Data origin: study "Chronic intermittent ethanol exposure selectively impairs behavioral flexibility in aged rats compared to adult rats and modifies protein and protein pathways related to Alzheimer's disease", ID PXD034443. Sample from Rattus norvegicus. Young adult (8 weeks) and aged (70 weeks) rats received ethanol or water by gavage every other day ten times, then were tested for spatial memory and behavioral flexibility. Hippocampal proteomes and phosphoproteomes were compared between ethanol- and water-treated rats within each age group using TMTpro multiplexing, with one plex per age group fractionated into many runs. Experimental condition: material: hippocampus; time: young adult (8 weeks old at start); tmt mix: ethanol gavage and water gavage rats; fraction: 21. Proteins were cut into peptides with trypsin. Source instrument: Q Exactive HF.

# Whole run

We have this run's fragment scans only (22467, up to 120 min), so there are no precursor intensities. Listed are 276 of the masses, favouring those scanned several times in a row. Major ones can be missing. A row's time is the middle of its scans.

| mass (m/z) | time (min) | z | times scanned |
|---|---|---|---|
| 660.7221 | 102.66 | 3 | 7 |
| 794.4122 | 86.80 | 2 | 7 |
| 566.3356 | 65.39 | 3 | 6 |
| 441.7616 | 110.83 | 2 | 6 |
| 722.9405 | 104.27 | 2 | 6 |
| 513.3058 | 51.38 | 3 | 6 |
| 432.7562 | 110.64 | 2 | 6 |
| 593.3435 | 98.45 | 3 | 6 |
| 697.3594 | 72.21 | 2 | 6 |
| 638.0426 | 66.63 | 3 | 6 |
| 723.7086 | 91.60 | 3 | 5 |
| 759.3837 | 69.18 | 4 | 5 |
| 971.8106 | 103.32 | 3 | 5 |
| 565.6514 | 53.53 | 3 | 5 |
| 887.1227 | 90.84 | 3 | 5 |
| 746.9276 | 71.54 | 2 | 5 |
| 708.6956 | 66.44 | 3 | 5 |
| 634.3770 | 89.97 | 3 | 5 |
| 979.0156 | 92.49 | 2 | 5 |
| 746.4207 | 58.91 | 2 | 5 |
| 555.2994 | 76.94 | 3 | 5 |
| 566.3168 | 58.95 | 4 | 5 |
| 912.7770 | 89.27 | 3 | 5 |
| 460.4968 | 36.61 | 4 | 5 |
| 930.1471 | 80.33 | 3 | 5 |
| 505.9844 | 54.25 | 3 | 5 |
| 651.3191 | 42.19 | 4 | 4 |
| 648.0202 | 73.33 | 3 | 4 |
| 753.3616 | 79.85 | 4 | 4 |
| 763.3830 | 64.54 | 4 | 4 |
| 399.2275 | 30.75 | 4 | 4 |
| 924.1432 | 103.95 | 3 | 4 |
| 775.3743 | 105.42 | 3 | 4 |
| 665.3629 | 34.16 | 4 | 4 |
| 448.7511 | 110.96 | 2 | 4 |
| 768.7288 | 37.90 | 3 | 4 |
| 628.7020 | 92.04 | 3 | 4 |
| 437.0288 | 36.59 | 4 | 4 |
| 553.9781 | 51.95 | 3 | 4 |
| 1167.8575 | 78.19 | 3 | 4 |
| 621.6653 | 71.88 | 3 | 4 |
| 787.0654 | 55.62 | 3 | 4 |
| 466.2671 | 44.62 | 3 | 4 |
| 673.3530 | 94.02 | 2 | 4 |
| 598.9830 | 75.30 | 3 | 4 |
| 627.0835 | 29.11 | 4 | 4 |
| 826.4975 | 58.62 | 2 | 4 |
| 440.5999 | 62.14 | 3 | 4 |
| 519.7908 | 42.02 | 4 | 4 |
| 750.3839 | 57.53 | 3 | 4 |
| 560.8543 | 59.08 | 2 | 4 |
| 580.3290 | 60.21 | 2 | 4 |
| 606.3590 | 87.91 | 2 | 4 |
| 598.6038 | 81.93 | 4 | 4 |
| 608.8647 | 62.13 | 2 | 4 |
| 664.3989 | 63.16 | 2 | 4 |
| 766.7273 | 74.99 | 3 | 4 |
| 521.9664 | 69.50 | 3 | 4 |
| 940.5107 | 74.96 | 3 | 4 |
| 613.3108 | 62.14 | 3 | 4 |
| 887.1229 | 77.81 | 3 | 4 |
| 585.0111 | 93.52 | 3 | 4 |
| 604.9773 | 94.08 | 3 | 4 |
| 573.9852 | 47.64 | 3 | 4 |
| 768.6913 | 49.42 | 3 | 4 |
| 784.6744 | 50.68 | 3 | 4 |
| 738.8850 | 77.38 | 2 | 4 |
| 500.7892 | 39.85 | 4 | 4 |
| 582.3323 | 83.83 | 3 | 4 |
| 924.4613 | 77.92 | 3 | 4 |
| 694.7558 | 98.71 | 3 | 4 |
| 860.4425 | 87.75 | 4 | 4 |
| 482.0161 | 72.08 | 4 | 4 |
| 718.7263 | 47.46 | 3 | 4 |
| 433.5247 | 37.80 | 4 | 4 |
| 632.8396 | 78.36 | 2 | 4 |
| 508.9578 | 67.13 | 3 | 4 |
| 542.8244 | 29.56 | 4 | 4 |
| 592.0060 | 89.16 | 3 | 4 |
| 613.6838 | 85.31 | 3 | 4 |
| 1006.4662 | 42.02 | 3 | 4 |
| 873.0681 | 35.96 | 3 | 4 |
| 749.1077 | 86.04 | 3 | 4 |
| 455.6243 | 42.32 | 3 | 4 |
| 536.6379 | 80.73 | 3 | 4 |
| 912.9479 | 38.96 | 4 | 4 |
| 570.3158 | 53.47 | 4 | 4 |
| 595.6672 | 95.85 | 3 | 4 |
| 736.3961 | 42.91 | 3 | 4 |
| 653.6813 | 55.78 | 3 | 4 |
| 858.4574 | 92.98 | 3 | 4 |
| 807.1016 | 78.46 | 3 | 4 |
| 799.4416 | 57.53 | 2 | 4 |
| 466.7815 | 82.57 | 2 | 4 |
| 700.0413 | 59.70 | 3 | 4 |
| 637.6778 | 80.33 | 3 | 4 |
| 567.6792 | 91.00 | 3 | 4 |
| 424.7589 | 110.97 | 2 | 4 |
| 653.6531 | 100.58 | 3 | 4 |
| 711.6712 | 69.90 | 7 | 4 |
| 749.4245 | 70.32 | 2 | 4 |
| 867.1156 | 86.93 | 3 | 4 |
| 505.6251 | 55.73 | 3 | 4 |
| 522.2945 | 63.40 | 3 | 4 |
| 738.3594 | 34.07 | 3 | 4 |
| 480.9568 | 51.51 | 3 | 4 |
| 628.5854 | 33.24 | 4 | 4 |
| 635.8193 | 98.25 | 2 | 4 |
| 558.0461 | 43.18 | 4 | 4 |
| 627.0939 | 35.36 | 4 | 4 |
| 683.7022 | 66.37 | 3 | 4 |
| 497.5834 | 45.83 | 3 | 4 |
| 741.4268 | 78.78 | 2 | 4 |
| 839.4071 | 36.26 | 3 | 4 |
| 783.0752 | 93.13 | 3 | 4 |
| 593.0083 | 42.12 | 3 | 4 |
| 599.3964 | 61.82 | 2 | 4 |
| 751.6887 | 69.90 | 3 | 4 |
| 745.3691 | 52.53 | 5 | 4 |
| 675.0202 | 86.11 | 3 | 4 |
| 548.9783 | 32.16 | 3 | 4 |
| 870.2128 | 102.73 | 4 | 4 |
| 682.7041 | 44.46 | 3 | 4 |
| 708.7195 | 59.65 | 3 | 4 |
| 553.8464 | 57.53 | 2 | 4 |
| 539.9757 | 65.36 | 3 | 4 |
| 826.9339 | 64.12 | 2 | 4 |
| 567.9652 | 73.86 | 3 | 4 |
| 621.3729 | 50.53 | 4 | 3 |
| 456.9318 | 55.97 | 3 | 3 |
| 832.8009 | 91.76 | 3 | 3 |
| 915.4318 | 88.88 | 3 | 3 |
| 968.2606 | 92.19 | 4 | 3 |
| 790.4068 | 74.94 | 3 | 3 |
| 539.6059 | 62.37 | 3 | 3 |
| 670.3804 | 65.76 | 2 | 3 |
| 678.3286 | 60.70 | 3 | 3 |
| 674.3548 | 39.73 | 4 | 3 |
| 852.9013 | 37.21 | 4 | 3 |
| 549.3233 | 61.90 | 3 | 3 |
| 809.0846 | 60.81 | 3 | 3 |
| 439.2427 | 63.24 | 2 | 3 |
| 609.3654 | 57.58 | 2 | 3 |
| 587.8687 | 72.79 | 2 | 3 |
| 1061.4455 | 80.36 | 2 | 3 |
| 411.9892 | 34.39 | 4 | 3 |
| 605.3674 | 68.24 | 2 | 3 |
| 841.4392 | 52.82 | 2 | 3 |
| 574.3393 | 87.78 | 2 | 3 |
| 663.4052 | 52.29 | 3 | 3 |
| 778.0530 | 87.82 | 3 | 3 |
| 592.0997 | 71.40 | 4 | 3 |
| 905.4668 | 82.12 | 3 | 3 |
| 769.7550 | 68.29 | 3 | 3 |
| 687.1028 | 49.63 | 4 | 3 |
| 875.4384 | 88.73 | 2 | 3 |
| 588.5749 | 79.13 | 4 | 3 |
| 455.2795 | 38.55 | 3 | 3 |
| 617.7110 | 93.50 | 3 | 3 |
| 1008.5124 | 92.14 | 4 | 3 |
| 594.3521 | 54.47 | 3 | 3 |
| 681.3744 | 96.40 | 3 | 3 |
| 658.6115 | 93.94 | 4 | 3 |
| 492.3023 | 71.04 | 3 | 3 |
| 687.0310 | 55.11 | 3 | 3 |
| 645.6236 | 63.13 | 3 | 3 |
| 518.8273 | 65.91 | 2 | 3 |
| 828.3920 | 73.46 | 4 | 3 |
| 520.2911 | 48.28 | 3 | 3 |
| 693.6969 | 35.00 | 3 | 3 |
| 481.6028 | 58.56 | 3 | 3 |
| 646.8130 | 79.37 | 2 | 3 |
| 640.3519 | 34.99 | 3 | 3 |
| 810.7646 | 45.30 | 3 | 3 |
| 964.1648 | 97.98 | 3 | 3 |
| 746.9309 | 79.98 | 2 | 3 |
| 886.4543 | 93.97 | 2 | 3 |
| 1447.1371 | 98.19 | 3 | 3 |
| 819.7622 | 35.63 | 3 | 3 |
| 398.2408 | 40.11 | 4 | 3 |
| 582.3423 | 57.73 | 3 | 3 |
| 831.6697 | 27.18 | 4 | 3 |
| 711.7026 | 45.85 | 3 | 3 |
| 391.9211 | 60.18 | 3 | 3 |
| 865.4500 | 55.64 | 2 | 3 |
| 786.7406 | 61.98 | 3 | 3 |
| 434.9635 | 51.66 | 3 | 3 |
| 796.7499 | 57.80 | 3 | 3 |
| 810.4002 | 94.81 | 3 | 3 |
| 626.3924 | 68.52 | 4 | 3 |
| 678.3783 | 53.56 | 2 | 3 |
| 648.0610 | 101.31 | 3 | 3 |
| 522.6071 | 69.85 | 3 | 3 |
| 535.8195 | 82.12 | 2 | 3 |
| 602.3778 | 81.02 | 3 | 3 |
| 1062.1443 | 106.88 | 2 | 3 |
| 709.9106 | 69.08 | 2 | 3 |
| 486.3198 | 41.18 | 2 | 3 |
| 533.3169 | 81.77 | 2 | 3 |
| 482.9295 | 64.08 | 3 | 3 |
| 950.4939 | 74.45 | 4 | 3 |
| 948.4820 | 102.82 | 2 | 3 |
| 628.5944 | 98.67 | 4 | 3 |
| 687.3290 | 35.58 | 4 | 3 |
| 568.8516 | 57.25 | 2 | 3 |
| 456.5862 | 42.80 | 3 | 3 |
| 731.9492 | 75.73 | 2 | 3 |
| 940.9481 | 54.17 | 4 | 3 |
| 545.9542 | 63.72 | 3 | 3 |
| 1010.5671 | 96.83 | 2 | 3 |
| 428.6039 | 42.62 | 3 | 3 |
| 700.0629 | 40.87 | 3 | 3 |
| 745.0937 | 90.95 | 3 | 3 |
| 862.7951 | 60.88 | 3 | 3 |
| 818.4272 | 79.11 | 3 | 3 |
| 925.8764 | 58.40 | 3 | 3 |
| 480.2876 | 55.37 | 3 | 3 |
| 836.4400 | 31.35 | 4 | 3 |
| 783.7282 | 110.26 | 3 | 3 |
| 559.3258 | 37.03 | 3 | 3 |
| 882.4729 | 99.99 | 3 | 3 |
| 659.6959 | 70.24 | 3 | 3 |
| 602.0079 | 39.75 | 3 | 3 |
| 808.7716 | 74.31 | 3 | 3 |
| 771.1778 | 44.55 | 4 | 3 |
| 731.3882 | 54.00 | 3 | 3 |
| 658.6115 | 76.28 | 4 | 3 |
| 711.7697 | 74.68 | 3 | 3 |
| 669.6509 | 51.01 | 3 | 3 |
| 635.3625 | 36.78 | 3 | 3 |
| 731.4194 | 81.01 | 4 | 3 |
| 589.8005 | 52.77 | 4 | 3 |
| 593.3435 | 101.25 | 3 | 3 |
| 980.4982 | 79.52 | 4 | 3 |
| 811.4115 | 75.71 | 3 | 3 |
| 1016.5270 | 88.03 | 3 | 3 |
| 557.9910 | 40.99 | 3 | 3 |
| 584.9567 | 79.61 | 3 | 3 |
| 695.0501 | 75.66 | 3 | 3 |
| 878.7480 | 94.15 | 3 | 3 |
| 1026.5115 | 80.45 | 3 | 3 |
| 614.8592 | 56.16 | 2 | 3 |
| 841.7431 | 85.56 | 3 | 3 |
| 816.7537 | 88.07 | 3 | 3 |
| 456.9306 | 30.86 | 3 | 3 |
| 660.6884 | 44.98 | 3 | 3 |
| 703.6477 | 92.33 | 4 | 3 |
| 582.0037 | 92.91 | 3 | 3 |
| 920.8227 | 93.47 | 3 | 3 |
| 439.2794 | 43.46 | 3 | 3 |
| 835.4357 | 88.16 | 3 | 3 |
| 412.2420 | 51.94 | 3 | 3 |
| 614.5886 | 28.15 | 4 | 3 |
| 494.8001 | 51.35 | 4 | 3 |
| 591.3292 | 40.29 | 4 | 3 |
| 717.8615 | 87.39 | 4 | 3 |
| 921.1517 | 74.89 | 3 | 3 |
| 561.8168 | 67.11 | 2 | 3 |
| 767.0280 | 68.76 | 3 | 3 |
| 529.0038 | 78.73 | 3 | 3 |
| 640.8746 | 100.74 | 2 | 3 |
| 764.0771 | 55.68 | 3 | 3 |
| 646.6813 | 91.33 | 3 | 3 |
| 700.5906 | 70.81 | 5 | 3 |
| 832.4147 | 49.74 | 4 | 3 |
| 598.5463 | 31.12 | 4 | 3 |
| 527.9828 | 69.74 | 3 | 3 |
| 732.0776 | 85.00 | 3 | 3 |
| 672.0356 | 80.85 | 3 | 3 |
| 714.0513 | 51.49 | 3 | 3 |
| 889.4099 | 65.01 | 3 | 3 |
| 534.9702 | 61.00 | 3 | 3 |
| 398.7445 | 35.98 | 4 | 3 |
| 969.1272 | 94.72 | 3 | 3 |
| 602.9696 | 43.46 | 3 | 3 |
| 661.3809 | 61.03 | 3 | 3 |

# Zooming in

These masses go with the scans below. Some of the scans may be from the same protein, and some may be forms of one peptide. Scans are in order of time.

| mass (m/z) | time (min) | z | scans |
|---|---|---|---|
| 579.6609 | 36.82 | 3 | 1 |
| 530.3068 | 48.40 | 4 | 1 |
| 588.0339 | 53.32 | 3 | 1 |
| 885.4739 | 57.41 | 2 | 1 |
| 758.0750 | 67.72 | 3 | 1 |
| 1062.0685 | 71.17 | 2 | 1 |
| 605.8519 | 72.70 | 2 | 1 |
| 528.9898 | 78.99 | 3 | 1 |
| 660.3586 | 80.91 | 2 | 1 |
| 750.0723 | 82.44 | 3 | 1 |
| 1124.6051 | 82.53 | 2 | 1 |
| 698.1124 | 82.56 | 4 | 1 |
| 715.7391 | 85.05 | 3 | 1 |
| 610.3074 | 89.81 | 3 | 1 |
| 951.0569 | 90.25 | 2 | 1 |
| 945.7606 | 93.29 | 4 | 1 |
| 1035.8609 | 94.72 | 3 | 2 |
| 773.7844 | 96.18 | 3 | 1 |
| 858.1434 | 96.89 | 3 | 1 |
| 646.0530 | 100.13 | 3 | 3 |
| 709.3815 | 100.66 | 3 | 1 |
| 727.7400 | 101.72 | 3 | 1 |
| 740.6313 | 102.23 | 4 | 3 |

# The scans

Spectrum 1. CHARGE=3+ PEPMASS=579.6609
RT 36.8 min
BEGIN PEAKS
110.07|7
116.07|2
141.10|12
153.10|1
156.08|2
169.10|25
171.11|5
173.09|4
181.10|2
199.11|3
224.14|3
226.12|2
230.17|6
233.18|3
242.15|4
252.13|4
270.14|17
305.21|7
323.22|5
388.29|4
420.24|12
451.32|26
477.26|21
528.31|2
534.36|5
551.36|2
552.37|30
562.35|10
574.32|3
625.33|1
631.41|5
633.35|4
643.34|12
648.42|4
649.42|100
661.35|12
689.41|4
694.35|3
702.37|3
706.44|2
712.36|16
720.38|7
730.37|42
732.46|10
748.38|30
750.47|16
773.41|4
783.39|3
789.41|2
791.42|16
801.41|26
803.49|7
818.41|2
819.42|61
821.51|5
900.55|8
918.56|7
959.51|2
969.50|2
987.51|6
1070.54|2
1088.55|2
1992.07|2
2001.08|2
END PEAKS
Candidates:
- (tmtpro)-DGPSSAPATPTK(tmtpro)	confident
Protein: Deubiquitinating protein VCPIP1 (Vcpip1, Q8CF97)
Fragment ions: 649.42 [y3]; 819.42 [b6]; 730.37 [b5-H2O]; 748.38 [b5]; 552.37 [y2]; 451.32 [y1]; 801.41 [b6-H2O]; 169.10 [int AP]; 477.26 [b2]; 270.14 [int PAT]; 791.42 [a6]; 750.47 [y4]; 643.34 [b4-H2O]; 420.24 [b1]; 661.35 [b4]; 141.10 [int AP-CO]; 732.46 [y4-H2O]; 900.55 [y6-H2O]; 720.38 [a5]; 803.49 [y5-H2O]; 305.21 [tag ion]; 918.56 [y6]; 987.51 [b8]; 171.11 [int TP-CO]; 631.41 [y3-H2O]; 821.51 [y5]; 534.36 [y2-H2O]; 252.13 [int PAT-H2O]; 173.09 [int AT]; 633.35 [a4]; 199.11 [int TP]; 574.32 [b3]; 1088.55 [b9]; 959.51 [a8]; 969.50 [b8-H2O]; 181.10 [int TP-H2O]; 1070.54 [b9-H2O]

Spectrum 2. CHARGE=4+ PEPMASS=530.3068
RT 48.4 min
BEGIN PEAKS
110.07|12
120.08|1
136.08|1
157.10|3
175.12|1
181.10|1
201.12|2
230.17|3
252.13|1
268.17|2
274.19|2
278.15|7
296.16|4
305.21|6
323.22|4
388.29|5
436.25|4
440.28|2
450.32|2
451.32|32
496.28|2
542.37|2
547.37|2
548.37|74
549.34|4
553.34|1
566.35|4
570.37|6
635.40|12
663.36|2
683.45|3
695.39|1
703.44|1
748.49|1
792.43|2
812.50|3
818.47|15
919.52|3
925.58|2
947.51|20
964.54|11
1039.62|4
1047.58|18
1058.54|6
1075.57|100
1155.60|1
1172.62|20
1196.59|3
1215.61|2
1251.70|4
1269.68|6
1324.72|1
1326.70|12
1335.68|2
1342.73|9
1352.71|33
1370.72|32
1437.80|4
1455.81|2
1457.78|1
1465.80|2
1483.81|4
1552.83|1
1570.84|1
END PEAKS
Candidates:
- (tmtpro)-RLEDEQPPTLSPK(tmtpro)	confident
Protein: Calcium-activated potassium channel subunit alpha-1 (Kcnma1, Q62976)
Fragment ions: 1075.57 [b6]; 548.37 [y2]; 1352.71 [b9-H2O]; 451.32 [y1]; 1370.72 [b9]; 1172.62 [b7]; 947.51 [b5]; 1047.58 [a6]; 818.47 [b4]; 635.40 [y3]; 1342.73 [a9]; 278.15 [int PPT-H2O]; 1058.54 [b6-NH3]; 1269.68 [b8]; 305.21 [tag ion]; 1483.81 [b10]; 296.16 [int PPT]; 919.52 [a5]; 1465.80 [b10-H2O]; 1455.81 [a10]; 496.28 [int PPTLS]; 201.12 [int LS]; 1570.84 [b11]; 748.49 [y4]; 1155.60 [b7-NH3]; 1552.83 [b11-H2O]; 703.44 [b3]

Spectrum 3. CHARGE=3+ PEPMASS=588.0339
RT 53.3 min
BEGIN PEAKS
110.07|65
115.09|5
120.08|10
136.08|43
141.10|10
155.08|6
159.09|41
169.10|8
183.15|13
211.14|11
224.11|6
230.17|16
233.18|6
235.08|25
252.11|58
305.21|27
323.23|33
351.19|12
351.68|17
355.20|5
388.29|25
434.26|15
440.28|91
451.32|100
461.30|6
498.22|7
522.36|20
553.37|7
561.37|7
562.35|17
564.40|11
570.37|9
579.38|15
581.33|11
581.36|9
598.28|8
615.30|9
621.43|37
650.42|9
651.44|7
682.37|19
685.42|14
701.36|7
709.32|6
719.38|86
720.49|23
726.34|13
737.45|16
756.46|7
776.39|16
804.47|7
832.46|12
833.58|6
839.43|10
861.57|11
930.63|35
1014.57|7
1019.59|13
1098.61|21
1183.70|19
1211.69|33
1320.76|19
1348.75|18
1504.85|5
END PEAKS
Candidates:
- (tmtpro)-NHYIPLVGIK(tmtpro)	confident
Protein: Deubiquitinating protein VCPIP1 (Vcpip1, Q8CF97)
Fragment ions: 451.32 [y1]; 719.38 [b3]; 110.07 [H immonium]; 136.08 [Y immonium]; 621.43 [y3]; 930.63 [y6]; 305.21 [tag ion]; 720.49 [y4]; 522.36 [y7^2]; 351.68 [b3-NH3^2]; 832.46 [b4]; 351.19 [b3-H2O^2]; 564.40 [y2]; 804.47 [a4]; 833.58 [y5]

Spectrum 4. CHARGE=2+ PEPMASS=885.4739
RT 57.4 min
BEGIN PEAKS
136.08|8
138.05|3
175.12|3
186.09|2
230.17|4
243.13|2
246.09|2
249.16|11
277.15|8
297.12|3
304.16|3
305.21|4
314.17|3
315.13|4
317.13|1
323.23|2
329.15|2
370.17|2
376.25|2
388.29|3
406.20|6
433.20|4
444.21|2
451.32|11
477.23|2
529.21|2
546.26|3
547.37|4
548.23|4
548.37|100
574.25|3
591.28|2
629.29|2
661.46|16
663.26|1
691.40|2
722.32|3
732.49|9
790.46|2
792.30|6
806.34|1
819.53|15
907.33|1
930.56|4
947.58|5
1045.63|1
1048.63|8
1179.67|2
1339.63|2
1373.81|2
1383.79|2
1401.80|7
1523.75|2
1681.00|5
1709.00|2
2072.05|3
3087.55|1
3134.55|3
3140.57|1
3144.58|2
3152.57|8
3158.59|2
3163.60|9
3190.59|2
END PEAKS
Candidates:
- YLEANMTQSALPK(tmtpro)	confident
Protein: Obg-like ATPase 1 (Ola1, A0JPJ7)
Fragment ions: 548.37 [y2]; 661.46 [y3]; 819.53 [y5]; 451.32 [y1]; 249.16 [a2]; 732.49 [y4]; 277.15 [b2]; 1048.63 [y7]; 136.08 [Y immonium]; 406.20 [b3]; 947.58 [y6]; 305.21 [tag ion]; 930.56 [y6-NH3]; 315.13 [int EAN]; 574.25 [b5-NH3]; 722.32 [b6]; 314.17 [int LEA]; 297.12 [int EAN-H2O]; 477.23 [b4]; 591.28 [b5]; 1179.67 [y8]; 186.09 [int AN]; 243.13 [int LE]; 246.09 [int NM]; 806.34 [b7-NH3]; 317.13 [int ANM]

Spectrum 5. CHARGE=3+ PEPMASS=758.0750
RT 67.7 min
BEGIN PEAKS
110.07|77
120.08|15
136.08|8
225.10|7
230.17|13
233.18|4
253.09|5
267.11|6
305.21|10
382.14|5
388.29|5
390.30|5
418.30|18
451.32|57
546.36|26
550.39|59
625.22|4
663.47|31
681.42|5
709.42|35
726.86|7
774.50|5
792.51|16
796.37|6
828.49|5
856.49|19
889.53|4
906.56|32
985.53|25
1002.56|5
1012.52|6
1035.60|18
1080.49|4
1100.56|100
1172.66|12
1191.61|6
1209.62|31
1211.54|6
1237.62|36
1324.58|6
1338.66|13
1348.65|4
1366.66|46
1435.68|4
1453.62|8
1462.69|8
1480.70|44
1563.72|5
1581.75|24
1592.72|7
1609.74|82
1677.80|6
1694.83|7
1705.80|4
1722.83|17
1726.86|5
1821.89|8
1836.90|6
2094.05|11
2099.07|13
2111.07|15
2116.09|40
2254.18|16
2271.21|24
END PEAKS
Candidates:
- (tmtpro)-LQYFEDHENEIVK(tmtpro)	confident
Protein: IQ motif containing GTPase activating protein 2 (Iqgap2, A0A8I6AM38)
Fragment ions: 1100.56 [b6]; 1609.74 [b10]; 110.07 [H immonium]; 550.39 [y2]; 451.32 [y1]; 1366.66 [b8]; 1480.70 [b9]; 1237.62 [b7]; 709.42 [b3]; 906.56 [y5]; 663.47 [y3]; 1209.62 [a7]; 546.36 [b2]; 985.53 [b5]; 1581.75 [a10]; 856.49 [b4]; 1035.60 [y6]; 418.30 [b1]; 1722.83 [b11]; 792.51 [y4]; 120.08 [F immonium]; 1338.66 [a8]; 1172.66 [y7]; 305.21 [tag ion]; 1462.69 [b9-H2O]; 136.08 [Y immonium]; 1821.89 [b12]; 225.10 [int DH-CO]; 1694.83 [a11]; 1592.72 [b10-NH3]; 796.37 [b10-H2O^2]; 267.11 [int HE]; 1836.90 [y12-H2O]; 774.50 [y4-H2O]; 681.42 [a3]; 253.09 [int DH]; 390.30 [a1]; 1726.86 [y11]; 382.14 [int EDH]; 828.49 [a4]; 1348.65 [b8-H2O]; 1705.80 [b11-NH3]; 889.53 [y5-NH3]

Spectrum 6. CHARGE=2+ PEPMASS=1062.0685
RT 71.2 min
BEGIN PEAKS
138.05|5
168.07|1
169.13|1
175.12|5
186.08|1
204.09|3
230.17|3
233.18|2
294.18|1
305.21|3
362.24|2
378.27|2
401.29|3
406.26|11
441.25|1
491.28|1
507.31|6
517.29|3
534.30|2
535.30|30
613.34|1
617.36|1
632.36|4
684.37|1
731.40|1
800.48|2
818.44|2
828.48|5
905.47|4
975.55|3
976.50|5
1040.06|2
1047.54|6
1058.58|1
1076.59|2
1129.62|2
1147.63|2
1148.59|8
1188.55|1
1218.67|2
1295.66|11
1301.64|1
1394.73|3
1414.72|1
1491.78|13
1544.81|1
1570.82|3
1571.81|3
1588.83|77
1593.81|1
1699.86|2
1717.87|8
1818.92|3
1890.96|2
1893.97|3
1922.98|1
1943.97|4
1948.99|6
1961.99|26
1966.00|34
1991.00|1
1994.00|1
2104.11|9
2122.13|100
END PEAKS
Candidates:
- (tmtpro)-TEPPVFTAASSNSELIR	confident
Protein: Deubiquitinating protein VCPIP1 (Vcpip1, Q8CF97)
Fragment ions: 1588.83 [y15]; 535.30 [b2]; 1491.78 [y14]; 1295.66 [y12]; 406.26 [b1]; 1717.87 [y16]; 1148.59 [y11]; 507.31 [a2]; 1047.54 [y10]; 175.12 [y1]; 828.48 [b5]; 976.50 [y9]; 632.36 [b3]; 905.47 [y8]; 1571.81 [y15-NH3]; 305.21 [tag ion]; 517.29 [b2-H2O]; 1818.92 [b15-NH3]; 975.55 [b6]; 1570.82 [y15-H2O]; 1394.73 [y13]; 401.29 [y3]; 378.27 [a1]; 1129.62 [b8-H2O]; 818.44 [y7]; 1699.86 [y16-H2O]; 800.48 [a5]; 1218.67 [b9]; 1076.59 [b7]; 1147.63 [b8]; 617.36 [y5]; 1593.81 [b13]; 731.40 [y6]; 294.18 [int PPV]; 613.34 [int PPVFTA]; 1058.58 [b7-H2O]; 441.25 [int PPVF]

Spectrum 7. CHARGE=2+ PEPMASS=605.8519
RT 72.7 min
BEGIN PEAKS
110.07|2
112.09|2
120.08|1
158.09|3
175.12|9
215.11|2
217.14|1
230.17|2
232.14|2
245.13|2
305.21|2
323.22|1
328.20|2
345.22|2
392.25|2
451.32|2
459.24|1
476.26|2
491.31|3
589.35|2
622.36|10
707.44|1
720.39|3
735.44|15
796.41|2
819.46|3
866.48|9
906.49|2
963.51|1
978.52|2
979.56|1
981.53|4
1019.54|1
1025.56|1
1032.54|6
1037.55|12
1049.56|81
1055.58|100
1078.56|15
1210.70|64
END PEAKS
Candidates:
- (tmtpro)-SVMLMLGR	confident
Protein: RAB11-binding protein RELCH (Relch, A0A8I5ZRA1)
Fragment ions: 1210.70 [parent]; 735.44 [b4]; 622.36 [b3]; 175.12 [y1]; 866.48 [b5]; 491.31 [b2]; 158.09 [y1-NH3]; 819.46 [y7]; 720.39 [y6]; 215.11 [y2-NH3]; 392.25 [b1]; 328.20 [y3-NH3]; 589.35 [y5]; 112.09 [R-NH3 immonium]; 476.26 [y4]; 305.21 [tag ion]; 232.14 [y2]; 345.22 [y3]; 979.56 [b6]; 707.44 [a4]; 459.24 [y4-NH3]

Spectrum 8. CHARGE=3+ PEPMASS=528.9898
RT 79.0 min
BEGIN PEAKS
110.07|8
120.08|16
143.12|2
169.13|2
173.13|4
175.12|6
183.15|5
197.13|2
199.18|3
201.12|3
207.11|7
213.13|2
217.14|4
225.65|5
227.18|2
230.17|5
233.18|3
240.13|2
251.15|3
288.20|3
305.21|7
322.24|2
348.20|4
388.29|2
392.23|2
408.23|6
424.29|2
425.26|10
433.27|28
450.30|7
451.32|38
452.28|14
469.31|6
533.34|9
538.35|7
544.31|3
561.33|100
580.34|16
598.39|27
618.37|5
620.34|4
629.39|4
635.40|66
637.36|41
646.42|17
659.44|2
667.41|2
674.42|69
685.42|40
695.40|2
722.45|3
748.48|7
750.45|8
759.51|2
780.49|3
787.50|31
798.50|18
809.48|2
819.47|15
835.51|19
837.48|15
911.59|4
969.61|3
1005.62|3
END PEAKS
Candidates:
- (tmtpro)-FQGLSLPIHLR	confident
Protein: Mitochondrial ribosomal protein L39 (Mrpl39, A0A8I6A9P7)
Fragment ions: 635.40 [y5]; 637.36 [b3]; 835.51 [y7]; 580.34 [b2]; 120.08 [F immonium]; 837.48 [b5]; 819.47 [b5-H2O]; 452.28 [b1]; 425.26 [y3]; 750.45 [b4]; 110.07 [H immonium]; 305.21 [tag ion]; 538.35 [y4]; 748.48 [y6]; 175.12 [y1]; 408.23 [y3-NH3]; 618.37 [y5-NH3]; 348.20 [int PIH]; 620.34 [b3-NH3]; 722.45 [a4]; 1005.62 [y9]; 288.20 [y2]; 424.29 [a1]; 809.48 [a5]; 213.13 [y3^2]
Probably co-isolated: (tmtpro)-QQILLSFK(tmtpro)/3 at m/z 529.00, with 451.32 [y1]; 561.33 [b2]; 598.39 [y2]; 674.42 [b3]; 685.42 [y3]; 787.50 [b4]; 798.50 [y4]; 911.59 [y5]

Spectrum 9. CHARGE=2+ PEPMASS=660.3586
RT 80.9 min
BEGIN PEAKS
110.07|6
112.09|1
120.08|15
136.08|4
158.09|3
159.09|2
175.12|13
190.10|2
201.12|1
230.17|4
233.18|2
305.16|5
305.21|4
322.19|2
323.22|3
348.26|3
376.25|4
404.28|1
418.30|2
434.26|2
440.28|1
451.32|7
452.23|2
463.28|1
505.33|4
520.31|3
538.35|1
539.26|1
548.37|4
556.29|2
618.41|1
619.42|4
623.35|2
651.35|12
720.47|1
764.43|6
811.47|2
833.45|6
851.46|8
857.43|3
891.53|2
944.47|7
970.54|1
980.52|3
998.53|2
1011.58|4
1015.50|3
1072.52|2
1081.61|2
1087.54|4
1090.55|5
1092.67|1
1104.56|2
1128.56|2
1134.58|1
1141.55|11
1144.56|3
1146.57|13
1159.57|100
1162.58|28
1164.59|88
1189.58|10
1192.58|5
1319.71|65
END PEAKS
Candidates:
- (tmtpro)-ASGMLSFFR	confident
Protein: 1-phosphatidylinositol 3-phosphate 5-kinase (Pikfyve, A0A8I5YBG1)
Fragment ions: 1319.71 [parent]; 120.08 [F immonium]; 175.12 [y1]; 651.35 [b4]; 851.46 [b6]; 944.47 [y8]; 833.45 [b6-H2O]; 764.43 [b5]; 305.16 [y2-NH3]; 305.21 [tag ion]; 376.25 [b1]; 857.43 [y7]; 520.31 [b3]; 348.26 [a1]; 158.09 [y1-NH3]; 980.52 [b7-H2O]; 452.23 [y3-NH3]; 998.53 [b7]; 556.29 [y4]; 623.35 [a4]; 322.19 [y2]; 970.54 [a7]; 463.28 [b2]; 112.09 [R-NH3 immonium]; 539.26 [y4-NH3]

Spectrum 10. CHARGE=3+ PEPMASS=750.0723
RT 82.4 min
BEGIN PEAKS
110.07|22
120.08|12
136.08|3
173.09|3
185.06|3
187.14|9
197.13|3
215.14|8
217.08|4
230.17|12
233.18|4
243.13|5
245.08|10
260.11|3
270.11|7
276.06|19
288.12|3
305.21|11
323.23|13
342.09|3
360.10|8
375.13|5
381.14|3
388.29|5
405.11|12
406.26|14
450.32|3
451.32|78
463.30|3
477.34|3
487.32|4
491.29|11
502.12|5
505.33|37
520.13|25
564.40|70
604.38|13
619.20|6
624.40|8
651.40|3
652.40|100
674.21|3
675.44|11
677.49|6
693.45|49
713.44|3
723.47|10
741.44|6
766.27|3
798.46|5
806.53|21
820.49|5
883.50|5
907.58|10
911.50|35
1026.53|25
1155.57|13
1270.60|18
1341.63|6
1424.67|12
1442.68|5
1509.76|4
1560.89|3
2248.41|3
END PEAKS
Candidates:
- (tmtpro)-TVFVC(cam)DEDATLELK(tmtpro)	confident
Protein: Glucosamine-6-phosphate isomerase (Gnpda1, A0A8I6AB87)
Fragment ions: 652.40 [b3]; 451.32 [y1]; 564.40 [y2]; 693.45 [y3]; 505.33 [b2]; 911.50 [b5]; 1026.53 [b6]; 520.13 [int C(cam)DED]; 806.53 [y4]; 276.06 [int C(cam)D]; 1270.60 [b8]; 406.26 [b1]; 1155.57 [b7]; 120.08 [F immonium]; 1424.67 [b10-H2O]; 405.11 [int C(cam)DE]; 675.44 [y3-H2O]; 305.21 [tag ion]; 245.08 [int DE]; 907.58 [y5]; 187.14 [int TL-CO]; 215.14 [int TL]; 360.10 [int DED]; 624.40 [a3]; 270.11 [int DAT-H2O]; 1341.63 [b9]; 243.13 [int LE]; 375.13 [int VC(cam)D]; 1442.68 [b10]; 883.50 [a5]; 487.32 [b2-H2O]; 217.08 [int DE-CO]; 197.13 [int TL-H2O]; 477.34 [a2]; 260.11 [int VC(cam)]; 288.12 [int DAT]; 342.09 [int DED-H2O]; 173.09 [int AT]

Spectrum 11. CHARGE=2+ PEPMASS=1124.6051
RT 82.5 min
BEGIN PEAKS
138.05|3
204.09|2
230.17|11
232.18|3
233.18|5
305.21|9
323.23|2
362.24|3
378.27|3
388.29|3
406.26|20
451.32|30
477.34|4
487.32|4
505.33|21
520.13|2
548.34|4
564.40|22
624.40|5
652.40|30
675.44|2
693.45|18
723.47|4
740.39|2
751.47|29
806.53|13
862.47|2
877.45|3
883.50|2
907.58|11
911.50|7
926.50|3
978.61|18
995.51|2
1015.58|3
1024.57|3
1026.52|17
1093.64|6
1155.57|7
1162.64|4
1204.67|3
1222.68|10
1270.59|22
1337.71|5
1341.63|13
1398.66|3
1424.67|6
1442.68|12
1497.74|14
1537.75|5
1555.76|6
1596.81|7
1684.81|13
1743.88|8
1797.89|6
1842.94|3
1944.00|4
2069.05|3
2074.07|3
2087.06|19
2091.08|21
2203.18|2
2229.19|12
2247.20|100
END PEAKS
Same neutral mass as scan 10, at another charge and at about the same time. Shared peaks include that scan's b8, b9, b10, y1, y2, y3, y4 and y5.
Candidates:
- (tmtpro)-TVFVC(cam)DEDATLELK(tmtpro)	confident
Protein: Glucosamine-6-phosphate isomerase (Gnpda1, A0A8I6AB87)
Fragment ions: 652.40 [b3]; 451.32 [y1]; 751.47 [b4]; 1270.59 [b8]; 564.40 [y2]; 505.33 [b2]; 406.26 [b1]; 978.61 [y6]; 693.45 [y3]; 1026.52 [b6]; 1497.74 [y10]; 1684.81 [b12]; 1341.63 [b9]; 806.53 [y4]; 1442.68 [b10]; 907.58 [y5]; 1222.68 [y8]; 305.21 [tag ion]; 1743.88 [y12]; 1155.57 [b7]; 911.50 [b5]; 1596.81 [y11]; 1093.64 [y7]; 1424.67 [b10-H2O]; 1797.89 [b13]; 1555.76 [b11]; 1337.71 [y9]; 624.40 [a3]; 1537.75 [b11-H2O]; 477.34 [a2]; 723.47 [a4]; 487.32 [b2-H2O]; 1842.94 [y13]; 1204.67 [y8-H2O]; 378.27 [a1]; 520.13 [int C(cam)DED]; 675.44 [y3-H2O]; 883.50 [a5]

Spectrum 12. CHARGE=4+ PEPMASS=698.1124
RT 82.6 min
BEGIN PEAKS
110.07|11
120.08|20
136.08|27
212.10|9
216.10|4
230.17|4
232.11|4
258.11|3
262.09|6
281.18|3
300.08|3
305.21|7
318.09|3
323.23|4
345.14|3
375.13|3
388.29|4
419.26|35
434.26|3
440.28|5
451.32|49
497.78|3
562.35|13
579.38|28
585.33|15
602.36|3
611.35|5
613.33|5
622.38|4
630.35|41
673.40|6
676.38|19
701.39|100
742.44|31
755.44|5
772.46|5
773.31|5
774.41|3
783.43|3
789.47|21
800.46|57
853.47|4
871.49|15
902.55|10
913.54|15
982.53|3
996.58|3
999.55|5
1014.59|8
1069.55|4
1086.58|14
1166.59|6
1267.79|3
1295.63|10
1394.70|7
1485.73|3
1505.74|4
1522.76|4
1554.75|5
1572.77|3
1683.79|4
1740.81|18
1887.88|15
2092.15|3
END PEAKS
Candidates:
- (tmtpro)-NPNAVLTC(cam)VDDSLSQEYQK(tmtpro)	confident
Protein: IQ motif containing GTPase activating protein 2 (Iqgap2, A0A8I6AM38)
Fragment ions: 701.39 [b4]; 800.46 [b5]; 451.32 [y1]; 630.35 [b3]; 419.26 [b1]; 742.44 [y3]; 579.38 [y2]; 136.08 [Y immonium]; 913.54 [b6]; 871.49 [y4]; 1086.58 [y6]; 562.35 [y2-NH3]; 212.10 [int PN]; 1014.59 [b7]; 305.21 [tag ion]; 673.40 [a4]; 262.09 [int TC(cam)]; 999.55 [y5]; 772.46 [a5]; 613.33 [b3-NH3]; 853.47 [y4-H2O]; 216.10 [int SQ]; 1069.55 [y6-NH3]; 996.58 [b7-H2O]; 602.36 [a3]; 1485.73 [b11-H2O]; 345.14 [int SQE]; 258.11 [int QE]; 1572.77 [b12-H2O]; 783.43 [b5-NH3]; 300.08 [int DDS-H2O]; 318.09 [int DDS]; 375.13 [int C(cam)VD]

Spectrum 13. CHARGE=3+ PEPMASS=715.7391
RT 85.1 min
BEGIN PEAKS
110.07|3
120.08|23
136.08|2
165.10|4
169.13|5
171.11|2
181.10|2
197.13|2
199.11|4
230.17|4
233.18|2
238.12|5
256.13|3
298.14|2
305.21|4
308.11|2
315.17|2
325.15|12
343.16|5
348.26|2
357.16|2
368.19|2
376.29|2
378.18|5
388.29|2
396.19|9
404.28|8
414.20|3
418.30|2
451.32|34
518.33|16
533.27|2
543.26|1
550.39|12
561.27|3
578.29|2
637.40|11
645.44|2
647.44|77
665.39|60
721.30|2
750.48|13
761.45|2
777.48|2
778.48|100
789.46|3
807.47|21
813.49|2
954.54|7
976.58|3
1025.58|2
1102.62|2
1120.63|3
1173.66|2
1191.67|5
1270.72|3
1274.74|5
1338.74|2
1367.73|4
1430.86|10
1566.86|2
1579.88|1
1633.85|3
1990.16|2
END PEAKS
Candidates:
- (tmtpro)-VNFIPTGSAFC(cam)PVK(tmtpro)	confident
Protein: Glucocorticoid-induced transcript 1 protein (Glcci1, A0A0G2JU60)
Fragment ions: 778.48 [b4]; 647.44 [y3]; 665.39 [b3]; 451.32 [y1]; 120.08 [F immonium]; 807.47 [y4]; 518.33 [b2]; 750.48 [a4]; 550.39 [y2]; 637.40 [a3]; 404.28 [b1]; 954.54 [y5]; 169.13 [int PV-CO]; 238.12 [int PTG-H2O]; 1191.67 [b9]; 343.16 [int PTGS]; 305.21 [tag ion]; 199.11 [int PT]; 1367.73 [y10]; 256.13 [int PTG]; 561.27 [int PTGSAF]; 414.20 [int PTGSA]; 976.58 [b6]; 1120.63 [b8]; 789.46 [y4-H2O]; 171.11 [int PT-CO]; 357.16 [int C(cam)PV]; 308.11 [int FC(cam)]; 1102.62 [b8-H2O]; 376.29 [a1]; 1338.74 [b10]; 1173.66 [b9-H2O]; 197.13 [int PV]; 761.45 [b4-NH3]; 1025.58 [y6]; 181.10 [int PT-H2O]

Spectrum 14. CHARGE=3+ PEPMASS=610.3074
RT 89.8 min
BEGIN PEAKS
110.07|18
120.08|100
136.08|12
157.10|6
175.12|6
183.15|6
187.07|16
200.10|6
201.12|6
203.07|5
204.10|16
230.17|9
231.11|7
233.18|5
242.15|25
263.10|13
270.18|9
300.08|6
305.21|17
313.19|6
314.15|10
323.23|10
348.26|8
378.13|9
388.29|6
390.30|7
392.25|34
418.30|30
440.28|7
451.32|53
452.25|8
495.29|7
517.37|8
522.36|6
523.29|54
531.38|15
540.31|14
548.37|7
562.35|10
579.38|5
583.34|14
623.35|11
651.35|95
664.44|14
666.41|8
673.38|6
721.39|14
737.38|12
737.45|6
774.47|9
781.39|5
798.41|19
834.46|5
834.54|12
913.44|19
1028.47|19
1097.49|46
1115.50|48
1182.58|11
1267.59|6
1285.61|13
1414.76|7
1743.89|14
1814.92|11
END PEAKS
Candidates:
- (tmtpro)-SMQFDDSIGVLQAN	confident
Protein: Calcium-activated potassium channel subunit alpha-1 (Kcnma1, Q62976)
Fragment ions: 120.08 [F immonium]; 651.35 [b3]; 523.29 [b2]; 1115.50 [b7]; 1097.49 [b7-H2O]; 392.25 [b1]; 242.15 [int LQ]; 798.41 [b4]; 1028.47 [b6]; 913.44 [b5]; 305.21 [tag ion]; 204.10 [y2]; 187.07 [y2-NH3]; 1285.61 [b9]; 263.10 [int FD]; 623.35 [a3]; 314.15 [y3-H2O]; 378.13 [int FDD]; 270.18 [int IGV]; 495.29 [a2]; 200.10 [int QA]; 1267.59 [b9-H2O]; 313.19 [int LQA]; 201.12 [int SI]; 157.10 [int GV]; 781.39 [b4-NH3]; 203.07 [int DS]

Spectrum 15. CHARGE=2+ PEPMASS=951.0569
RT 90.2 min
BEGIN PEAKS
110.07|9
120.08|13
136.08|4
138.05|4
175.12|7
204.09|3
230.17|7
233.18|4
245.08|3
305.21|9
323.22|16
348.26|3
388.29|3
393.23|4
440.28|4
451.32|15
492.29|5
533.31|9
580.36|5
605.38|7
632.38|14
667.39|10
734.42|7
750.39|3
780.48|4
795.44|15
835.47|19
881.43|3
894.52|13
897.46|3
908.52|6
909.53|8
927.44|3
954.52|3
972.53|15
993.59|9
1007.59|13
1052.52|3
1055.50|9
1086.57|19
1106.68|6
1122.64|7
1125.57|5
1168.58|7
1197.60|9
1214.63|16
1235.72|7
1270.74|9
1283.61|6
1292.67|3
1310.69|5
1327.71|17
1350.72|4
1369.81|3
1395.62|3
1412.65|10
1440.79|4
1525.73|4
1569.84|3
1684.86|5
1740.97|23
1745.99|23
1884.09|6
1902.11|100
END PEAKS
Candidates:
- (tmtpro)-PMVYLVNLSEK(tmtpro)	confident
Protein: Obg-like ATPase 1 (Ola1, A0JPJ7)
Fragment ions: 795.44 [b4]; 451.32 [y1]; 632.38 [b3]; 1007.59 [b6]; 894.52 [y5]; 667.39 [y3]; 305.21 [tag ion]; 533.31 [b2]; 993.59 [y6]; 908.52 [b5]; 1106.68 [y7]; 580.36 [y2]; 780.48 [y4]; 136.08 [Y immonium]

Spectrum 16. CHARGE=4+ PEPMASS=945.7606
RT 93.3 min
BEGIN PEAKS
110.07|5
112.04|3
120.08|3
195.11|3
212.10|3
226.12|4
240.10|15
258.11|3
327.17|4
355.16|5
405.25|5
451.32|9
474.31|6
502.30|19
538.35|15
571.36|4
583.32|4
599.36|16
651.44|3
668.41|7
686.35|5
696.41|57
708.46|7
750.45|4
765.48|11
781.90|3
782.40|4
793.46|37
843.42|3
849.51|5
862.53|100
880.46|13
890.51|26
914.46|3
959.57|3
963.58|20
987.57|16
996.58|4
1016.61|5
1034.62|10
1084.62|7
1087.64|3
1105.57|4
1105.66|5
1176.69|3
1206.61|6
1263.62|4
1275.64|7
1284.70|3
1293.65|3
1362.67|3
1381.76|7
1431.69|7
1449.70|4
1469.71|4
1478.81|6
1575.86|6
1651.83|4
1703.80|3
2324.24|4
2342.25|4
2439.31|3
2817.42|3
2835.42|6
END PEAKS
Candidates:
- (ac)-SQPPPPPPLPPPPPPPEAPQTSSSLAAAATPGGLSK(tmtpro)	fairly confident
Protein: Deubiquitinating protein VCPIP1 (Vcpip1, Q8CF97)
Fragment ions: 862.53 [y6]; 963.58 [y7]; 502.30 [int PPPPL]; 599.36 [int PPPPPL]; 240.10 [b2-H2O]; 538.35 [y2]; 765.48 [y5]; 1034.62 [y8]; 451.32 [y1]; 708.46 [y4]; 1105.66 [y9]; 405.25 [int PPPL]; 355.16 [b3]; 1016.61 [y8-H2O]; 2324.24 [y22-H2O]; 327.17 [a3]; 583.32 [int PPPPPP]; 2342.25 [y22]; 651.44 [y3]; 1176.69 [y10]; 258.11 [b2]; 212.10 [int PGG]; 2439.31 [y23]; 1087.64 [y9-H2O]; 2817.42 [b29]

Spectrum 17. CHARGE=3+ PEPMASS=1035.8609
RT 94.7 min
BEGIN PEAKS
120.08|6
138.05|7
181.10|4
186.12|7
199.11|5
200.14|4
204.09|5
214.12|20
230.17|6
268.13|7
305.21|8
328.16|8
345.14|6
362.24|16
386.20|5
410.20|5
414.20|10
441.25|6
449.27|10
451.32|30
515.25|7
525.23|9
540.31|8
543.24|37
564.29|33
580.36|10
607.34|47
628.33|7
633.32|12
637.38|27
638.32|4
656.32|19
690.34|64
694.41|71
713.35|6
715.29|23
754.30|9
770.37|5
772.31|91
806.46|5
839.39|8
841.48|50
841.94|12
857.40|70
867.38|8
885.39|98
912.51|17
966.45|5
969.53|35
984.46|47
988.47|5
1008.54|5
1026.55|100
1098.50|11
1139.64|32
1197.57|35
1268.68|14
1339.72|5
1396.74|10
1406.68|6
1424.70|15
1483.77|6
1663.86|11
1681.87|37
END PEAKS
Candidates:
- (tmtpro)-GSDC(triox)GIVNVNIPTSGAEIGGAFGGEK(tmtpro)	fairly confident
Protein: Alpha-aminoadipic semialdehyde dehydrogenase (Aldh7a1, Q64057)
Fragment ions: 1026.55 [y8]; 885.39 [b6]; 772.31 [b5]; 694.41 [y4]; 857.40 [a6]; 841.48 [y5]; 984.46 [b7]; 1681.87 [y15]; 543.24 [int PTSGAE]; 1197.57 [b9]; 969.53 [y7]; 564.29 [b3]; 1139.64 [y9]; 451.32 [y1]; 637.38 [y3]; 715.29 [b4]; 214.12 [int VN]; 912.51 [y6]; 362.24 [b1]; 1424.70 [b11]; 1268.68 [y10]; 1663.86 [y15-H2O]; 1098.50 [b8]; 580.36 [y2]; 1396.74 [y12]; 414.20 [int PTSGA]; 449.27 [b2]; 754.30 [b5-H2O]; 328.16 [int NVN]; 867.38 [b6-H2O]; 305.21 [tag ion]; 186.12 [int VN-CO]; 1406.68 [b11-H2O]; 1483.77 [y13]; 120.08 [F immonium]; 345.14 [int SGAE]; 441.25 [int NVNI]; 199.11 [int PT]; 1339.72 [y11]; 1008.54 [y8-H2O]; 966.45 [b7-H2O]; 181.10 [int PT-H2O]

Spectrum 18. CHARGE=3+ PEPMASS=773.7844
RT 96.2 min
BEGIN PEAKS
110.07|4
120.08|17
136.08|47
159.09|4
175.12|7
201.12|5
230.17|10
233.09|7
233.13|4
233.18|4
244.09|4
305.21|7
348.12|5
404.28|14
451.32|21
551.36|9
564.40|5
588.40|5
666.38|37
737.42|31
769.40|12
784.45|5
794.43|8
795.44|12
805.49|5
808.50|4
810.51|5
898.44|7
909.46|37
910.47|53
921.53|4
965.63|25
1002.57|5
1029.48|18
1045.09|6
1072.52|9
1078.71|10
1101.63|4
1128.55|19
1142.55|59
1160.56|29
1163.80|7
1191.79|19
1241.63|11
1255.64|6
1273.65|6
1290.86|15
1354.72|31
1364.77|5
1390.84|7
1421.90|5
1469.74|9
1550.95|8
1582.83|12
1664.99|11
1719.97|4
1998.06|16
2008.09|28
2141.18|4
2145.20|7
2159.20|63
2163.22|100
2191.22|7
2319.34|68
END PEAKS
Candidates:
- (tmtpro)-K(tmtpro)LDLLVMENLFYGR	confident
Protein: 1-phosphatidylinositol 3-phosphate 5-kinase (Pikfyve, A0A8I5YBG1)
Fragment ions: 2319.34 [parent]; 136.08 [Y immonium]; 1354.72 [y11]; 965.63 [b3]; 1191.79 [b5]; 1128.55 [y9]; 1029.48 [y8]; 120.08 [F immonium]; 1290.86 [b6]; 769.40 [y6]; 1582.83 [y13]; 1664.99 [b9]; 1241.63 [y10]; 1078.71 [b4]; 1469.74 [y12]; 1550.95 [b8]; 1163.80 [a5]; 898.44 [y7]; 175.12 [y1]; 305.21 [tag ion]; 1421.90 [b7]

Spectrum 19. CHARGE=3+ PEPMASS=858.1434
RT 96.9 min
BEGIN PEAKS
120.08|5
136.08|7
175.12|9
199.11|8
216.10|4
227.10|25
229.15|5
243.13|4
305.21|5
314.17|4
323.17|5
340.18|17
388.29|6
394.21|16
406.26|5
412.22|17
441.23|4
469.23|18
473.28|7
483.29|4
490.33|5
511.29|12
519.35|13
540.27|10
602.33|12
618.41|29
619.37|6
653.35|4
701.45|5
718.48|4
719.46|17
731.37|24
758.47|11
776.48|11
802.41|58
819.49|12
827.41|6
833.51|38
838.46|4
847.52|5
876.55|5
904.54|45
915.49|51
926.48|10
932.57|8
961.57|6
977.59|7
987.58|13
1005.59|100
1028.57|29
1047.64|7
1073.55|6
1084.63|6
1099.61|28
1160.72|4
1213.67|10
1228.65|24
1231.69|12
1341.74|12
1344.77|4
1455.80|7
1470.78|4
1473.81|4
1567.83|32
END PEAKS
Candidates:
- (tmtpro)-TLVTGGATPELEALIAEENALR	confident
Protein: Calcium-activated potassium channel subunit alpha-1 (Kcnma1, Q62976)
Fragment ions: 1005.59 [b8]; 802.41 [y7]; 915.49 [y8]; 904.54 [b7]; 833.51 [b6]; 1567.83 [y14]; 1028.57 [y9]; 618.41 [b3]; 1099.61 [y10]; 227.10 [int PE]; 731.37 [y6]; 1228.65 [y11]; 469.23 [int PELE]; 719.46 [b4]; 340.18 [int PEL]; 519.35 [b2]; 987.58 [b8-H2O]; 1341.74 [y12]; 602.33 [y5]; 1231.69 [b10]; 758.47 [b5-H2O]; 776.48 [b5]; 1213.67 [b10-H2O]; 540.27 [int PELEA]; 175.12 [y1]; 199.11 [int TP]; 473.28 [y4]; 977.59 [a8]; 1455.80 [b12-H2O]; 1084.63 [b9-H2O]; 701.45 [b4-H2O]; 305.21 [tag ion]; 876.55 [a7]; 406.26 [b1]; 1344.77 [b11]; 1470.78 [y13]; 314.17 [int LEA]; 243.13 [int EL]; 441.23 [int TPEL]; 653.35 [int PELEAL]; 216.10 [int TGG]; 1473.81 [b12]

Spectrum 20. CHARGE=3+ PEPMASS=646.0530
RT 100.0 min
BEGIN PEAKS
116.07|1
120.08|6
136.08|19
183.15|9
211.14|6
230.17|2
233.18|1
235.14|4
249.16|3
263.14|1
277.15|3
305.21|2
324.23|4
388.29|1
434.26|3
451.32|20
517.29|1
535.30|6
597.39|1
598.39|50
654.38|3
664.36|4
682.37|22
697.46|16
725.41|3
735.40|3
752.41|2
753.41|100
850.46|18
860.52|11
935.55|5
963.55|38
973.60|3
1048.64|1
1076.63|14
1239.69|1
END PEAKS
Candidates:
- (tmtpro)-ETFAPILYVFK(tmtpro)	confident
Protein: Alpha-aminoadipic semialdehyde dehydrogenase (Aldh7a1, Q64057)
Fragment ions: 753.41 [b4]; 598.39 [y2]; 963.55 [b6]; 682.37 [b3]; 451.32 [y1]; 136.08 [Y immonium]; 850.46 [b5]; 697.46 [y3]; 1076.63 [b7]; 860.52 [y4]; 183.15 [int PI-CO]; 211.14 [int PI]; 535.30 [b2]; 120.08 [F immonium]; 935.55 [a6]; 235.14 [int YV-CO]; 324.23 [int PIL]; 664.36 [b3-H2O]; 725.41 [a4]; 434.26 [b1]; 654.38 [a3]; 973.60 [y5]; 249.16 [int LY-CO]; 735.40 [b4-H2O]; 277.15 [int LY]; 305.21 [tag ion]; 1048.64 [a7]; 517.29 [b2-H2O]; 263.14 [int YV]; 1239.69 [b8]

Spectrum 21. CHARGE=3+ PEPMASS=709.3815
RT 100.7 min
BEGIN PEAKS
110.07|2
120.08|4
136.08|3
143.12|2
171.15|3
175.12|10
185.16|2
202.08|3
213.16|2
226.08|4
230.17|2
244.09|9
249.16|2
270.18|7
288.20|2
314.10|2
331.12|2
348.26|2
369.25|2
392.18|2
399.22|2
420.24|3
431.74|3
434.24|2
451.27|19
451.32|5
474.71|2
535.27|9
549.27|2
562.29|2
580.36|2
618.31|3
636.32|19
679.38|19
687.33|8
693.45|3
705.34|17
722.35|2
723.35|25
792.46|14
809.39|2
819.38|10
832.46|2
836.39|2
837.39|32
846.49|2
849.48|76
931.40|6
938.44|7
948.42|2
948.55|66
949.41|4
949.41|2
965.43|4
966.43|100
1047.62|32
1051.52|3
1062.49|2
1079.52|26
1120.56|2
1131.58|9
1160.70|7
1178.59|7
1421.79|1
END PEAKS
Candidates:
- (tmtpro)-DDTSNELVVGIIDYIR	confident
Protein: 1-phosphatidylinositol 3-phosphate 5-kinase (Pikfyve, A0A8I5YBG1)
Fragment ions: 966.43 [b6]; 849.48 [y7]; 948.55 [y8]; 837.39 [b5]; 1047.62 [y9]; 1079.52 [b7]; 723.35 [b4]; 679.38 [y5]; 451.27 [y3]; 636.32 [b3]; 705.34 [b4-H2O]; 792.46 [y6]; 819.38 [b5-H2O]; 175.12 [y1]; 535.27 [b2]; 244.09 [int NE]; 1178.59 [b8]; 938.44 [a6]; 1160.70 [y10]; 949.41 [b6-NH3]; 226.08 [int NE-H2O]; 136.08 [Y immonium]; 202.08 [int SN]; 420.24 [b1]; 1051.52 [a7]; 618.31 [b3-H2O]; 392.18 [int IDY]; 369.25 [int LVVG]; 1062.49 [b7-NH3]; 949.41 [b6-H2O 13C]; 809.39 [a5]; 288.20 [y2]; 213.16 [int LV]; 434.24 [y3-NH3]; 185.16 [int LV-CO]; 399.22 [int GIID]; 331.12 [int SNE]; 549.27 [y4-NH3]; 948.42 [b6-H2O]; 832.46 [y7-NH3]

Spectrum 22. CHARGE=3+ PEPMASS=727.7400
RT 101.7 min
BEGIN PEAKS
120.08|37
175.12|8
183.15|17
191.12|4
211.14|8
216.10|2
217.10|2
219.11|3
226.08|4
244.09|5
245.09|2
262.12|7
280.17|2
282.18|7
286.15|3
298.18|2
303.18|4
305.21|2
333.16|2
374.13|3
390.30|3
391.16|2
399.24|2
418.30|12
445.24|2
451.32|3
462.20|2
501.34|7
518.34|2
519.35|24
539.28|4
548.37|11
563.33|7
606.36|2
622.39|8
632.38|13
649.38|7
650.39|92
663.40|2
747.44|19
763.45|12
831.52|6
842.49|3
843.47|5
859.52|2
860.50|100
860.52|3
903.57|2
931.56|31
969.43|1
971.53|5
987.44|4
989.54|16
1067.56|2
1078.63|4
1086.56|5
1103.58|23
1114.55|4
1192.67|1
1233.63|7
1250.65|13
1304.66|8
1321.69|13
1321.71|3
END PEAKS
Candidates:
- (tmtpro)-ITMPIAFNEPLSFLQR	confident
Protein: Oxysterol-binding protein (Osbpl2, A6KMB6)
Fragment ions: 860.50 [y7]; 650.39 [b3]; 120.08 [F immonium]; 931.56 [b6]; 519.35 [b2]; 1103.58 [y9]; 747.44 [b4]; 183.15 [int PI-CO]; 989.54 [y8]; 632.38 [b3-H2O]; 1250.65 [y10]; 1321.69 [y11]; 418.30 [b1]; 763.45 [y6]; 175.12 [y1]; 622.39 [a3]; 211.14 [int PI]; 501.34 [b2-H2O]; 563.33 [y4]; 262.12 [int FN]; 282.18 [int PIA]; 1233.63 [y10-NH3]; 843.47 [y7-NH3]; 971.53 [y8-H2O]; 1086.56 [y9-NH3]; 244.09 [int NE]; 191.12 [int AF-CO]; 226.08 [int NE-H2O]; 1078.63 [b7]; 303.18 [y2]; 1321.71 [b9]; 390.30 [a1]; 842.49 [y7-H2O]; 219.11 [int AF]; 860.52 [b5]; 286.15 [y2-NH3]; 391.16 [int FNE]; 298.18 [int PLS]; 305.21 [tag ion]; 445.24 [int PLSF]; 216.10 [int NE-CO]; 399.24 [y3-NH3]; 903.57 [a6]; 333.16 [int AFN]; 280.17 [int PLS-H2O]; 462.20 [int AFNE]; 1192.67 [b8]

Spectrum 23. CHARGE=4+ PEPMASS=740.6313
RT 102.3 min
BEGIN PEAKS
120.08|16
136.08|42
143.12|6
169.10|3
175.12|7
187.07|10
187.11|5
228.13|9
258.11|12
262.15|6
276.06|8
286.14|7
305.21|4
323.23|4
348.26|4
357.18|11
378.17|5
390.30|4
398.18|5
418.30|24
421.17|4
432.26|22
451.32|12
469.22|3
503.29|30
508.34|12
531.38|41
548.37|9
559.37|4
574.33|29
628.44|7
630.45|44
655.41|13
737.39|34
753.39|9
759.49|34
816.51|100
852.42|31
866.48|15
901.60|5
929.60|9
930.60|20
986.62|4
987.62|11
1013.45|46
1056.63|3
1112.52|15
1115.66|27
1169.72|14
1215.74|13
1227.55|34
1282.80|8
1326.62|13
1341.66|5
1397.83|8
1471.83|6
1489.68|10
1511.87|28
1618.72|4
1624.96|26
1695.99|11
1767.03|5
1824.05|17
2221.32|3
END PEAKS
Candidates:
- (tmtpro)-ILVEGIGEVQEYVDVC(cam)DYAAGLSR	confident
Protein: Alpha-aminoadipic semialdehyde dehydrogenase (Aldh7a1, Q64057)
Fragment ions: 816.51 [b5]; 630.45 [b3]; 136.08 [Y immonium]; 531.38 [b2]; 759.49 [b4]; 737.39 [y7]; 852.42 [y8]; 503.29 [y5]; 574.33 [y6]; 1115.66 [b8]; 418.30 [b1]; 432.26 [y4]; 258.11 [int QE]; 357.18 [int EVQ]; 187.07 [int EG]; 929.60 [b6]; 228.13 [int VQ]; 276.06 [int C(cam)D]; 175.12 [y1]; 286.14 [int VEG]; 262.15 [y2]; 1471.83 [b11]; 901.60 [a6]; 378.17 [int YVD]; 305.21 [tag ion]; 421.17 [int QEY]; 390.30 [a1]; 986.62 [b7]

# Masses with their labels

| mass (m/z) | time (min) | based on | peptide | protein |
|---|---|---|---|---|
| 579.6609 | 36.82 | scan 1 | (tmtpro)-DGPSSAPATPTK(tmtpro) | Vcpip1 |
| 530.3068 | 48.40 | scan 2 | (tmtpro)-RLEDEQPPTLSPK(tmtpro) | Kcnma1 |
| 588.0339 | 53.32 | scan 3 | (tmtpro)-NHYIPLVGIK(tmtpro) | Vcpip1 |
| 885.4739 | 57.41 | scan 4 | YLEANMTQSALPK(tmtpro) | Ola1 |
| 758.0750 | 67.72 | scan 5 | (tmtpro)-LQYFEDHENEIVK(tmtpro) | Iqgap2 |
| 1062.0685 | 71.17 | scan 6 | (tmtpro)-TEPPVFTAASSNSELIR | Vcpip1 |
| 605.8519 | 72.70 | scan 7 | (tmtpro)-SVMLMLGR | Relch |
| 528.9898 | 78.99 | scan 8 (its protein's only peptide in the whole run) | (tmtpro)-FQGLSLPIHLR | Mrpl39 (rests on one peptide) |
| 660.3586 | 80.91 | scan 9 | (tmtpro)-ASGMLSFFR | Pikfyve |
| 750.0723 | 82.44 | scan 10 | (tmtpro)-TVFVC(cam)DEDATLELK(tmtpro) | Gnpda1 |
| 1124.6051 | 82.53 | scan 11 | (tmtpro)-TVFVC(cam)DEDATLELK(tmtpro) | Gnpda1 |
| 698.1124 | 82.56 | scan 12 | (tmtpro)-NPNAVLTC(cam)VDDSLSQEYQK(tmtpro) | Iqgap2 |
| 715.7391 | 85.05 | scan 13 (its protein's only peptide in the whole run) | (tmtpro)-VNFIPTGSAFC(cam)PVK(tmtpro) | Glcci1 (rests on one peptide) |
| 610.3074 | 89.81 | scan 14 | (tmtpro)-SMQFDDSIGVLQAN | Kcnma1 |
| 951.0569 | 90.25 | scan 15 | (tmtpro)-PMVYLVNLSEK(tmtpro) | Ola1 |
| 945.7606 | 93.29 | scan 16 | (ac)-SQPPPPPPLPPPPPPPEAPQTSSSLAAAATPGGLSK(tmtpro) | Vcpip1 |
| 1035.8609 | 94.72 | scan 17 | (tmtpro)-GSDC(triox)GIVNVNIPTSGAEIGGAFGGEK(tmtpro) | Aldh7a1 |
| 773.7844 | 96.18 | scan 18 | (tmtpro)-K(tmtpro)LDLLVMENLFYGR | Pikfyve |
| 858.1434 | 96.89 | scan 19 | (tmtpro)-TLVTGGATPELEALIAEENALR | Kcnma1 |
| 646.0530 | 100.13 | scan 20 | (tmtpro)-ETFAPILYVFK(tmtpro) | Aldh7a1 |
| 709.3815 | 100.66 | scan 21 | (tmtpro)-DDTSNELVVGIIDYIR | Pikfyve |
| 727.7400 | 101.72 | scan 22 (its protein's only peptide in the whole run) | (tmtpro)-ITMPIAFNEPLSFLQR | Osbpl2 (rests on one peptide) |
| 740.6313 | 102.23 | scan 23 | (tmtpro)-ILVEGIGEVQEYVDVC(cam)DYAAGLSR | Aldh7a1 |

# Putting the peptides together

- Scans 1, 3, 6 and 16: 4 peptides of Deubiquitinating protein VCPIP1 (Vcpip1, Q8CF97). These scans cover residues 2-37, 352-361, 752-763 and 1066-1082 of its 1221 residues.
- Scans 2, 14 and 19: 3 peptides of Calcium-activated potassium channel subunit alpha-1 (Kcnma1, Q62976). These scans cover residues 702-714, 899-912 and 1036-1057 of its 1209 residues.
- Scans 4 and 15: 2 peptides of Obg-like ATPase 1 (Ola1, A0JPJ7). These scans cover residues 224-234 and 282-294 of its 396 residues.
- Scans 5 and 12: 2 peptides of IQ motif containing GTPase activating protein 2 (Iqgap2, A0A8I6AM38). These scans cover residues 239-257 and 744-756 of its 1575 residues.
- Scans 9, 18 and 21: 3 peptides of 1-phosphatidylinositol 3-phosphate 5-kinase (Pikfyve, A0A8I5YBG1). These scans cover residues 1771-1779, 1962-1975 and 2055-2070 of its 2129 residues.
- Scans 17, 20 and 23: 3 peptides of Alpha-aminoadipic semialdehyde dehydrogenase (Aldh7a1, Q64057). These scans cover residues 139-162, 427-437 and 475-500 of its 539 residues.